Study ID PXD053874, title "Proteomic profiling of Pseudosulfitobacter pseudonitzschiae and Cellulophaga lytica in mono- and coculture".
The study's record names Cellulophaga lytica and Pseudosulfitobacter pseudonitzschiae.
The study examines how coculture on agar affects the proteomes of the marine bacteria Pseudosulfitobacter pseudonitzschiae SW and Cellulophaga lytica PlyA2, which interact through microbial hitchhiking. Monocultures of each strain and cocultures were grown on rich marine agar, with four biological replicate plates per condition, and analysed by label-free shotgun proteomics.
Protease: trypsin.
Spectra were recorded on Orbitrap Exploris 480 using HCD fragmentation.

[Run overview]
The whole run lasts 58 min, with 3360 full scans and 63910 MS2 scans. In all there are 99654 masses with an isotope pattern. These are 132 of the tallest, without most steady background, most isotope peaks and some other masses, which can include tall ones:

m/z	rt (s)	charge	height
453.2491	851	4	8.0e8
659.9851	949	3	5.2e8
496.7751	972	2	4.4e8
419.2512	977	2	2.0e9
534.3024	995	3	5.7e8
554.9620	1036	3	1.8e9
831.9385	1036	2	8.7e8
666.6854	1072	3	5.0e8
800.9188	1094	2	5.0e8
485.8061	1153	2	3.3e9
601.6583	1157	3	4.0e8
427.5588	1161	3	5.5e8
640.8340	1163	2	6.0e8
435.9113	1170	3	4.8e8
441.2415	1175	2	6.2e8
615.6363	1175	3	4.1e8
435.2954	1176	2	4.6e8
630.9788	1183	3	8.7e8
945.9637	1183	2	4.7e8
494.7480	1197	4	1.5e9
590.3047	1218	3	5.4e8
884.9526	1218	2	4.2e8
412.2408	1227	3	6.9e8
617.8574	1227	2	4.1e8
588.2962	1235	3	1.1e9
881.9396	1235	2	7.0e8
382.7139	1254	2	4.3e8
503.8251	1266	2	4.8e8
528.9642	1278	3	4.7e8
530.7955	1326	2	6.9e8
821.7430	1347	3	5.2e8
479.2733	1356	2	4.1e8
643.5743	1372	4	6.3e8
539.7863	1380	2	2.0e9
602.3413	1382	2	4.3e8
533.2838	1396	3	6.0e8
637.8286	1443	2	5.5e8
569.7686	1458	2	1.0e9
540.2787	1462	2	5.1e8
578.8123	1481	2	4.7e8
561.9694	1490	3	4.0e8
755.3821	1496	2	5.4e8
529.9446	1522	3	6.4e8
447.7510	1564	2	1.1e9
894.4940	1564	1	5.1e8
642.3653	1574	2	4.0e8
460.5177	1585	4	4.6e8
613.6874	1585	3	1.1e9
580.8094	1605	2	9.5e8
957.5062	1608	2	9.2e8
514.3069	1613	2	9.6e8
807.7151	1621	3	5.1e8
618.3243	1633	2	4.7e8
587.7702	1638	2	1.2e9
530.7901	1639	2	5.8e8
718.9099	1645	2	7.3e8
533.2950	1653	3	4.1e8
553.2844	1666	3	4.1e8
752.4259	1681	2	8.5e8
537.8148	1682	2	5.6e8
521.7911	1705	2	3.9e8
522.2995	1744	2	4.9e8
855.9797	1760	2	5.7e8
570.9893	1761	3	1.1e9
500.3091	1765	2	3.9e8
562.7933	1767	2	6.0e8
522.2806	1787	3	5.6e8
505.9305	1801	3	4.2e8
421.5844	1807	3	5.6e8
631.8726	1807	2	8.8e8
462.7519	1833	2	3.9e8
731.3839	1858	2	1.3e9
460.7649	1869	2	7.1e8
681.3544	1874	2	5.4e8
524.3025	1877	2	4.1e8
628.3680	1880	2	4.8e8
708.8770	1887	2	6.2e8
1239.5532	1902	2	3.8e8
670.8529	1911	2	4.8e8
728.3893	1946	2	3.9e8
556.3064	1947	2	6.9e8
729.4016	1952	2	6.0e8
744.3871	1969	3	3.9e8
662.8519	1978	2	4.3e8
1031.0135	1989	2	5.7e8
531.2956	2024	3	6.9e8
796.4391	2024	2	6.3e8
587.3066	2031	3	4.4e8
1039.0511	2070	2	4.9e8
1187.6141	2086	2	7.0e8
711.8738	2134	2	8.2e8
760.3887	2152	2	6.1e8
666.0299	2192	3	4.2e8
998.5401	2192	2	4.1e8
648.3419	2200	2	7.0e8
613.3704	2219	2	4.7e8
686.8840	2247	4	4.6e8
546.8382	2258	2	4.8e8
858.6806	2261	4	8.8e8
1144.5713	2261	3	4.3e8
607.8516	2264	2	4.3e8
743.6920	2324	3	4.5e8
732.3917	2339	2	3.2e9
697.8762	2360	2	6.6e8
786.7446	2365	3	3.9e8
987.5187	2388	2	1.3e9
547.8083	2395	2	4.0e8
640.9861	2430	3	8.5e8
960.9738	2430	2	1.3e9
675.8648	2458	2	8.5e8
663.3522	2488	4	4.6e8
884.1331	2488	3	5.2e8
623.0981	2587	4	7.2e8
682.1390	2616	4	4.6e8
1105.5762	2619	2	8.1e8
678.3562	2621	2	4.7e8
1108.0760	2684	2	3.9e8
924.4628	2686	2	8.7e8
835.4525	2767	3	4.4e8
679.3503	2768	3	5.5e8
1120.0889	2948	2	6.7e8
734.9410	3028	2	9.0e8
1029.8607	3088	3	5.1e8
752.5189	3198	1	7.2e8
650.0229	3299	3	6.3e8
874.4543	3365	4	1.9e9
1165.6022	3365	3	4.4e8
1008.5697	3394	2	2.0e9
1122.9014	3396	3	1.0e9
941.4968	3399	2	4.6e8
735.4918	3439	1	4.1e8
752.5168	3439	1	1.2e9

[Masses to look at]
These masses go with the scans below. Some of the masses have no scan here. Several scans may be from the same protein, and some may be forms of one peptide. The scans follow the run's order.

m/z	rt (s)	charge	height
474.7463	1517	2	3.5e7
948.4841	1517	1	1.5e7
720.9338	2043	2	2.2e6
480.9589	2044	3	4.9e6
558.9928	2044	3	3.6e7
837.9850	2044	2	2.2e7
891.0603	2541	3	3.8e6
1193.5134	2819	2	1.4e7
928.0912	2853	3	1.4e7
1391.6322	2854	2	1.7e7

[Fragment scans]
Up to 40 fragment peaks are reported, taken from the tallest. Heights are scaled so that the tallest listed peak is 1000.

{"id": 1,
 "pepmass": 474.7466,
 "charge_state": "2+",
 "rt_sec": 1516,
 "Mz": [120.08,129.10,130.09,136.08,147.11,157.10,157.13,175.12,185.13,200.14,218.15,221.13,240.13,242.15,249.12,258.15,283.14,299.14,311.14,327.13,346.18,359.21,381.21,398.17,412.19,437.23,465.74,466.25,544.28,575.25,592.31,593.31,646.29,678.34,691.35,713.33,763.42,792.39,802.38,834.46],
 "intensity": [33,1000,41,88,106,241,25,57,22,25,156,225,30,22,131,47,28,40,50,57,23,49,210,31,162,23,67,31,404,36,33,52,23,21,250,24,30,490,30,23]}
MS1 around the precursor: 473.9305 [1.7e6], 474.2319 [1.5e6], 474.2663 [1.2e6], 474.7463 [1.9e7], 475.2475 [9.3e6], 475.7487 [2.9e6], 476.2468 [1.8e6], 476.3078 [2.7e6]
Annotated peaks:
147.11: y1
218.15: y2
381.21: y3
544.28: y4
691.35: y5
346.18: y5 2+
792.39: y6
157.10: b2
258.15: b3
802.38: b7
130.09: y1-NH3
200.14: y2-H2O
437.23: y7-H2O 2+
240.13: b3-H2O
713.33: b6-H2O
129.10: a2
465.74: prec-H2O 2+
221.13: internal TF-CO
249.12: internal TF
283.14: internal FY-CO
299.14: internal YY-CO
311.14: internal FY
327.13: internal YY
398.17: internal YYA
412.19: internal TFY
575.25: internal TFYY
120.08: imm(F)
136.08: imm(Y)
Best candidate: GVTFYYAK, 99%
Source protein: Malic protein NAD-binding protein (Celly_1875, F0RCK1)

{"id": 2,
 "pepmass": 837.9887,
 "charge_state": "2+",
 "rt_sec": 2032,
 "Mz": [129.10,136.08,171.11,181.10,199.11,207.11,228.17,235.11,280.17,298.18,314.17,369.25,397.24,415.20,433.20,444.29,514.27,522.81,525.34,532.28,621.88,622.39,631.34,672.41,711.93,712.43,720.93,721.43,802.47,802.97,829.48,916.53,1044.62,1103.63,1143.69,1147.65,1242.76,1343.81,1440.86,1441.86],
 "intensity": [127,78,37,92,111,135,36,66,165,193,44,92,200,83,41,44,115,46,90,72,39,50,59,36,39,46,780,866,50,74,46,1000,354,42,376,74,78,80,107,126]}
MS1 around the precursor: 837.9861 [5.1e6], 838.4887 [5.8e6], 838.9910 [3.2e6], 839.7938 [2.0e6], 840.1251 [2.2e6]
Annotated peaks:
444.29: y4
916.53: y8
1044.62: y9
522.81: y9 2+
1143.69: y10
1242.76: y11
621.88: y11 2+
1343.81: y12
672.41: y12 2+
1440.86: y13
720.93: y13 2+
802.47: y14 2+
235.11: b2
433.20: b4
532.28: b5
631.34: b6
711.93: y13-H2O 2+
712.43: y13-NH3 2+
415.20: b4-H2O
514.27: b5-H2O
207.11: a2
829.48: prec-NH3 2+
171.11: internal IG
181.10: internal PT-H2O
199.11: internal PT
228.17: internal VK
280.17: internal PTV-H2O
298.18: internal PTV
397.24: internal PTVV
525.34: internal PTVVK
136.08: imm(Y)
622.39: y11 2+ isotope
721.43: y13 2+ isotope
802.97: y14 2+ isotope
1441.86: y13 isotope
Best candidate: AYPTVVKPVFEVIGR, 99%
Source protein: Malic protein NAD-binding protein (Celly_1875, F0RCK1)

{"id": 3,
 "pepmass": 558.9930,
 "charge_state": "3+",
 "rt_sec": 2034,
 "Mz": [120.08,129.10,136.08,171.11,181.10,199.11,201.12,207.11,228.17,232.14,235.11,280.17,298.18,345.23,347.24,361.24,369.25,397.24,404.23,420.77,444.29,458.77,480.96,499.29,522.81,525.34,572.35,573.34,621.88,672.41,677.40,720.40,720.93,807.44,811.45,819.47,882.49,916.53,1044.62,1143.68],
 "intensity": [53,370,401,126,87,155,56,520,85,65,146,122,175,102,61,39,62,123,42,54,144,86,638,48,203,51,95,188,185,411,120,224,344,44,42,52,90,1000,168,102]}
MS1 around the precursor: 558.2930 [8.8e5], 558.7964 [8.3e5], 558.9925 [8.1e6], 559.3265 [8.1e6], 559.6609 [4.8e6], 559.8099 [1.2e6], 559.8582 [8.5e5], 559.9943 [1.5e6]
The same neutral mass as scan 2, in a different charge state and at about the same time. Recurring here: that scan's y4, y8, y9, y9 2+, y10, y11 2+, y12 2+ and y13 2+.
Annotated peaks:
232.14: y2
345.23: y3
444.29: y4
573.34: y5
720.40: y6
819.47: y7
916.53: y8
458.77: y8 2+
1044.62: y9
522.81: y9 2+
1143.68: y10
572.35: y10 2+
621.88: y11 2+
672.41: y12 2+
720.93: y13 2+
480.96: y13 3+
235.11: b2
207.11: a2
171.11: internal IG
181.10: internal PT-H2O
199.11: internal PT
201.12: internal TV
228.17: internal VK
280.17: internal PTV-H2O
298.18: internal PTV
397.24: internal PTVV
525.34: internal PTVVK
120.08: imm(F)
136.08: imm(Y)
Best candidate: AYPTVVKPVFEVIGR, 99%
Source protein: Malic protein NAD-binding protein (Celly_1875, F0RCK1)

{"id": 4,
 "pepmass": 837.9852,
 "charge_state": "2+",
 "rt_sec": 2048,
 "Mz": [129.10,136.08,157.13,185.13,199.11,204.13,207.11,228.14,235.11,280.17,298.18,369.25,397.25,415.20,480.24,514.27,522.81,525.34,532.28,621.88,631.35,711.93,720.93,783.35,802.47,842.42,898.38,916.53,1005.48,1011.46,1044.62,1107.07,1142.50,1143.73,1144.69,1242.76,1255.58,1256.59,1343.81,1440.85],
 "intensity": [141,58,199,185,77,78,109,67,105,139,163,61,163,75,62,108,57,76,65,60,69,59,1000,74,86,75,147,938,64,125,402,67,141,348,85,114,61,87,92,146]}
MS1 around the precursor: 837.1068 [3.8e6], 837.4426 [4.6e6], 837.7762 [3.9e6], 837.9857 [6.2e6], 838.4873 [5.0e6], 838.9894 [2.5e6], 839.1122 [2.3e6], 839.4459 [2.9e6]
Same neutral mass as scan 3, in a different charge state and at about the same time. The peaks in common include scan 3's b2, y8, y9, y9 2+, y11 2+ and y13 2+.
Annotated peaks:
916.53: y8
1044.62: y9
522.81: y9 2+
1242.76: y11
621.88: y11 2+
1343.81: y12
1440.85: y13
720.93: y13 2+
802.47: y14 2+
235.11: b2
532.28: b5
631.35: b6
711.93: y13-H2O 2+
415.20: b4-H2O
514.27: b5-H2O
207.11: a2
199.11: internal PT
280.17: internal PTV-H2O
298.18: internal PTV
397.25: internal PTVV
525.34: internal PTVVK
136.08: imm(Y)
Best candidate: AYPTVVKPVFEVIGR, 99%
Source protein: Malic protein NAD-binding protein (Celly_1875, F0RCK1)
Likely interfering peptide: ALLNFQKPDKVIMIDSTDFEGK/3 at m/z 837.11, with b2 185.13, y2 204.13, y4 480.24, y7 783.35, y8 898.38, y9 1011.46, y10 1142.50

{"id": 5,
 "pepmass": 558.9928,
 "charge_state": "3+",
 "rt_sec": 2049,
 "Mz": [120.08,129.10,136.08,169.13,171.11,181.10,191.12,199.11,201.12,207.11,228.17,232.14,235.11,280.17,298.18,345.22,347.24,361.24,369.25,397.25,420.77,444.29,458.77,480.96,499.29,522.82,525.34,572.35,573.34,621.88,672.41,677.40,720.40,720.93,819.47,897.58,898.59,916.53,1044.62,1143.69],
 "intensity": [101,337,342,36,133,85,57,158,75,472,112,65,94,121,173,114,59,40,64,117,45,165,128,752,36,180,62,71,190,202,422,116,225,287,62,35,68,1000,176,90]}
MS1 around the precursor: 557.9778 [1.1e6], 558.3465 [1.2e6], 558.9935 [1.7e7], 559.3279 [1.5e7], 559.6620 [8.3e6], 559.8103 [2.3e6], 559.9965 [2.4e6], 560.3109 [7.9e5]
Same precursor as scan 3 and at about the same time. Recurring here: that scan's y9, y9 2+, y10, y10 2+, y11 2+, y12 2+, y13 2+ and y13 3+.
Annotated peaks:
232.14: y2
345.22: y3
444.29: y4
573.34: y5
720.40: y6
819.47: y7
916.53: y8
458.77: y8 2+
1044.62: y9
522.82: y9 2+
1143.69: y10
572.35: y10 2+
621.88: y11 2+
672.41: y12 2+
720.93: y13 2+
480.96: y13 3+
235.11: b2
207.11: a2
171.11: internal IG
181.10: internal PT-H2O
199.11: internal PT
201.12: internal TV
228.17: internal VK
280.17: internal PTV-H2O
298.18: internal PTV
397.25: internal PTVV
525.34: internal PTVVK
120.08: imm(F)
136.08: imm(Y)
Best candidate: AYPTVVKPVFEVIGR, 99%
Source protein: Malic protein NAD-binding protein (Celly_1875, F0RCK1)

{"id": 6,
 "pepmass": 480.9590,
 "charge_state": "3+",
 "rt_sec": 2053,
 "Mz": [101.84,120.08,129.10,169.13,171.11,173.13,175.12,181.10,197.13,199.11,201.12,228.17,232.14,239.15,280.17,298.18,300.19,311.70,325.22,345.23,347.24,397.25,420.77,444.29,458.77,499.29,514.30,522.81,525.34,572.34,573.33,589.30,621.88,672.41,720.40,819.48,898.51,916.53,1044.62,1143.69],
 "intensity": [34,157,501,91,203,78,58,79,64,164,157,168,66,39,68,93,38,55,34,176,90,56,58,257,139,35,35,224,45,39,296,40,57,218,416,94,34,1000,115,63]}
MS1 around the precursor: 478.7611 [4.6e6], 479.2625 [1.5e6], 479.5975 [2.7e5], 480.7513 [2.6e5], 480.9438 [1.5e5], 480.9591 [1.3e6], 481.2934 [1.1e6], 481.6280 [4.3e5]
Against scan 4, this peptide measures about 234.10 Da lighter. The two peak together, so the shorter may have broken off the longer in the ion source. The peaks in common include scan 4's y8, y9, y9 2+ and y11 2+. Moved by the same mass: scan 4's b5 to 298.18 (b3 here), b6 to 397.25 (b4 here).
Annotated peaks:
175.12: y1
232.14: y2
345.23: y3
444.29: y4
573.33: y5
720.40: y6
819.48: y7
916.53: y8
458.77: y8 2+
1044.62: y9
522.81: y9 2+
1143.69: y10
621.88: y11 2+
672.41: y12 2+
199.11: b2
298.18: b3
397.25: b4
525.34: b5
311.70: b6 2+
499.29: b9 2+
898.51: y8-H2O
514.30: y9-NH3 2+
181.10: b2-H2O
280.17: b3-H2O
171.11: a2
169.13: internal PV-CO
173.13: internal TV-CO
197.13: internal PV
201.12: internal TV
228.17: internal VK
300.19: internal TVV
325.22: internal VKP
120.08: imm(F)
Best candidate: PTVVKPVFEVIGR, 99%
Source protein: Malic protein NAD-binding protein (Celly_1875, F0RCK1)

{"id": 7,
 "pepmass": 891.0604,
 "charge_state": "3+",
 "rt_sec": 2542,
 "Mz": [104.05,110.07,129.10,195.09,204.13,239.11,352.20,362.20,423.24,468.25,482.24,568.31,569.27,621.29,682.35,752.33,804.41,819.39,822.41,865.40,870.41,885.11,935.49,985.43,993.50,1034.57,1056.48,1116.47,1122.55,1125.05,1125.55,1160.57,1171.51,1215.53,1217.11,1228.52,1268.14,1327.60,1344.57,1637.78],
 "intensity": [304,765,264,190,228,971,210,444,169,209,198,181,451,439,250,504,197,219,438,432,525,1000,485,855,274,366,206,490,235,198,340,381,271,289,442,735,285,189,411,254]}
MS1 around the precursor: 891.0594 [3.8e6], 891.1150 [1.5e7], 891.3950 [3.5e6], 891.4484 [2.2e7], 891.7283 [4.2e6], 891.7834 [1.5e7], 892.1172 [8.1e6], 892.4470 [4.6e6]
Annotated peaks:
482.24: y4
569.27: y5
682.35: y6
870.41: y8
1056.48: y10
1171.51: y11
1228.52: y12
1327.60: y13
985.43: b8
1116.47: b9
1215.53: b10
1344.57: b11
104.05: imm(M)
Best candidate: ERNYFGSMMVEVGDADGMISGYSR, 90%
Source protein: Malic protein NAD-binding protein (Celly_1875, F0RCK1)
Likely interfering peptide: HTIAGDINLVTADEVEKLMSGDASGK/3 at m/z 891.12, with y2 204.13, b2 239.11, b3 352.20, y4 362.20, b4 423.24, y7 621.29, y8 752.33, b8 822.41, b9 935.49, y10 993.50, b10 1034.57, y11 1122.55

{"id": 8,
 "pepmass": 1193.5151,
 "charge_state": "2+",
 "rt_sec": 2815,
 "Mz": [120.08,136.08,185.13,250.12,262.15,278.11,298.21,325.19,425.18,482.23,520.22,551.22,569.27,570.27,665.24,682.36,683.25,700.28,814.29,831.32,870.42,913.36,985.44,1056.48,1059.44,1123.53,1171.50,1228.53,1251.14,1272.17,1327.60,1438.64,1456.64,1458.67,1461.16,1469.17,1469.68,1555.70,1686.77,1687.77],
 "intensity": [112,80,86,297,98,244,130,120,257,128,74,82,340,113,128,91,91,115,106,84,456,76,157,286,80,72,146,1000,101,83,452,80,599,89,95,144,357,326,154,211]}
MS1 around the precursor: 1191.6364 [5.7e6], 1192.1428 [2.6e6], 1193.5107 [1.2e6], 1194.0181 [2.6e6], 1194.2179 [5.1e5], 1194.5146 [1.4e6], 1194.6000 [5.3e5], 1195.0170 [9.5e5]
Against scan 7, this peptide measures about 285.14 Da lighter. The peaks in common include scan 7's y5, y8, y10, y11, y12 and y13. Shifted by that mass: that scan's b8 to 700.28 (b6 here), b9 to 831.32 (b7 here).
Annotated peaks:
262.15: y2
569.27: y5
870.42: y8
985.44: y9
1056.48: y10
1171.50: y11
1228.53: y12
1327.60: y13
1456.64: y14
1555.70: y15
278.11: b2
425.18: b3
700.28: b6
831.32: b7
1438.64: y14-H2O
551.22: b5-H2O
683.25: b6-NH3
814.29: b7-NH3
913.36: b8-NH3
250.12: a2
120.08: imm(F)
136.08: imm(Y)
Best candidate: NYFGSMMVEVGDADGMISGYSR, 99%
Source protein: Malic protein NAD-binding protein (Celly_1875, F0RCK1)

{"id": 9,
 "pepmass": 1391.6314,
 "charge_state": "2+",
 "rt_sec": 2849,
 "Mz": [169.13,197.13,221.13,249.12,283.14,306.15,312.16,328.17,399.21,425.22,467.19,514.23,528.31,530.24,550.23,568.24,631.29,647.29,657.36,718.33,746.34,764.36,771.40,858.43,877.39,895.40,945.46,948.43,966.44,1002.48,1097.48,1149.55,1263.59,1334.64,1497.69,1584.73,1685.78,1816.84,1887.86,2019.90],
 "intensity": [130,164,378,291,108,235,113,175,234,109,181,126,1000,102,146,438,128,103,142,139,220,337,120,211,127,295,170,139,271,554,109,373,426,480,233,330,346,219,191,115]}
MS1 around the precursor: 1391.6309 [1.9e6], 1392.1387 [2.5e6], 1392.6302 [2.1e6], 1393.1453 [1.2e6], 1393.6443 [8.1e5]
Annotated peaks:
528.31: y5
657.36: y6
771.40: y7
858.43: y8
945.46: y9
1002.48: y10
1149.55: y11
1263.59: y12
1334.64: y13
1497.69: y14
1584.73: y15
1685.78: y16
1816.84: y17
1887.86: y18
249.12: b2
306.15: b3
568.24: b5
764.36: b7
895.40: b8
966.44: b9
1097.48: b10
550.23: b5-H2O
647.29: b6-H2O
877.39: b8-H2O
948.43: b9-H2O
221.13: a2
169.13: internal PV-CO
197.13: internal PV
283.14: internal PNA
312.16: internal DPV
328.17: internal PVM
399.21: internal PVMA
467.19: internal FGFD
530.24: internal PVMAM
631.29: internal PVMAMT
Best candidate: TFGFDPVMAMTSYANFGSSNEPNAVK, 99%
Source protein: Malic protein NAD-binding protein (Celly_1875, F0RCK1)

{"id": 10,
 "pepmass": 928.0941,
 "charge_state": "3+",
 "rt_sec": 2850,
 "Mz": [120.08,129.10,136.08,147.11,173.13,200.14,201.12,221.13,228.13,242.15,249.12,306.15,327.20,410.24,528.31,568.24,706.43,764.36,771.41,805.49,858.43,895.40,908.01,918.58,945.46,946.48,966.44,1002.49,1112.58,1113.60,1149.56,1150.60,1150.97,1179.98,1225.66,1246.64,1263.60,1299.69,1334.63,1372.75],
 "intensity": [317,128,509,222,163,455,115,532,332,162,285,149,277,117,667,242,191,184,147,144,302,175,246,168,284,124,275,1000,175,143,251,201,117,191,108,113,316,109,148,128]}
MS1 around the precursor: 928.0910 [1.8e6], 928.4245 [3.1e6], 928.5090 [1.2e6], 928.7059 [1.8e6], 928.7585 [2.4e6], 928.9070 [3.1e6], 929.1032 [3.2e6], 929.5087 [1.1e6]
The same neutral mass as scan 9, at another charge and at about the same time. Recurring here: that scan's y5, y7, y8, y9, y10, y11, y12 and y13.
Annotated peaks:
147.11: y1
528.31: y5
771.41: y7
858.43: y8
945.46: y9
1002.49: y10
1149.56: y11
1263.60: y12
1334.63: y13
249.12: b2
306.15: b3
568.24: b5
764.36: b7
895.40: b8
966.44: b9
129.10: y1-H2O
221.13: a2
120.08: imm(F)
136.08: imm(Y)
Best candidate: TFGFDPVMAMTSYANFGSSNEPNAVK, 99%
Source protein: Malic protein NAD-binding protein (Celly_1875, F0RCK1)

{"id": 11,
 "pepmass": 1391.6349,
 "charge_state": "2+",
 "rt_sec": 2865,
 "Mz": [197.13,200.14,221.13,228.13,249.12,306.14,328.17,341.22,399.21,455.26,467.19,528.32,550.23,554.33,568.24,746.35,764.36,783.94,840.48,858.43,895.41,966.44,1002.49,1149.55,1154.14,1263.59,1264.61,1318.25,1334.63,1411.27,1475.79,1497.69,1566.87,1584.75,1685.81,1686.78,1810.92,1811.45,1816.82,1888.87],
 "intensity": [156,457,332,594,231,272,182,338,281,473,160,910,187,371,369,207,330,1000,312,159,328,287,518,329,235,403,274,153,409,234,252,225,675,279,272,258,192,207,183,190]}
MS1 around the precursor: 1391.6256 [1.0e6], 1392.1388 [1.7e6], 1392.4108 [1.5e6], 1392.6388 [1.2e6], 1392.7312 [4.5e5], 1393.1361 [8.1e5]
Same neutral mass as scan 10, in a different charge state and at about the same time. Shared peaks include that scan's b8, b9, y5, y8, y10, y11, y12 and y13.
Annotated peaks:
528.32: y5
858.43: y8
1002.49: y10
1149.55: y11
1263.59: y12
1334.63: y13
1497.69: y14
1584.75: y15
1685.81: y16
1816.82: y17
249.12: b2
306.14: b3
568.24: b5
764.36: b7
895.41: b8
966.44: b9
550.23: b5-H2O
746.35: b7-H2O
221.13: a2
197.13: internal PV
328.17: internal PVM
399.21: internal PVMA
467.19: internal FGFD
Best candidate: TFGFDPVMAMTSYANFGSSNEPNAVK, 99%
Source protein: Malic protein NAD-binding protein (Celly_1875, F0RCK1)

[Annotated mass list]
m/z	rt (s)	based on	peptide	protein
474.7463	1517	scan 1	GVTFYYAK	Malic protein NAD-binding protein (F0RCK1)
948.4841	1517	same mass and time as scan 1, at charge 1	GVTFYYAK	Malic protein NAD-binding protein (F0RCK1)
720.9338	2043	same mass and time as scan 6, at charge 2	PTVVKPVFEVIGR	Malic protein NAD-binding protein (F0RCK1)
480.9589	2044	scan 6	PTVVKPVFEVIGR	Malic protein NAD-binding protein (F0RCK1)
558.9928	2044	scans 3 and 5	AYPTVVKPVFEVIGR	Malic protein NAD-binding protein (F0RCK1)
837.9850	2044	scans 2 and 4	AYPTVVKPVFEVIGR	Malic protein NAD-binding protein (F0RCK1)
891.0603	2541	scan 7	ERNYFGSMMVEVGDADGMISGYSR	Malic protein NAD-binding protein (F0RCK1)
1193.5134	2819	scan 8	NYFGSMMVEVGDADGMISGYSR	Malic protein NAD-binding protein (F0RCK1)
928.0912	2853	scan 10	TFGFDPVMAMTSYANFGSSNEPNAVK	Malic protein NAD-binding protein (F0RCK1)
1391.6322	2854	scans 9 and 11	TFGFDPVMAMTSYANFGSSNEPNAVK	Malic protein NAD-binding protein (F0RCK1)

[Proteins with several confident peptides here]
- Scans 1, 2, 3, 4, 5, 6, 7, 8, 9, 10 and 11: 6 peptides of Malic protein NAD-binding protein (Celly_1875, F0RCK1). These scans cover residues 520-527, 532-570 and 619-644 of its 764 residues.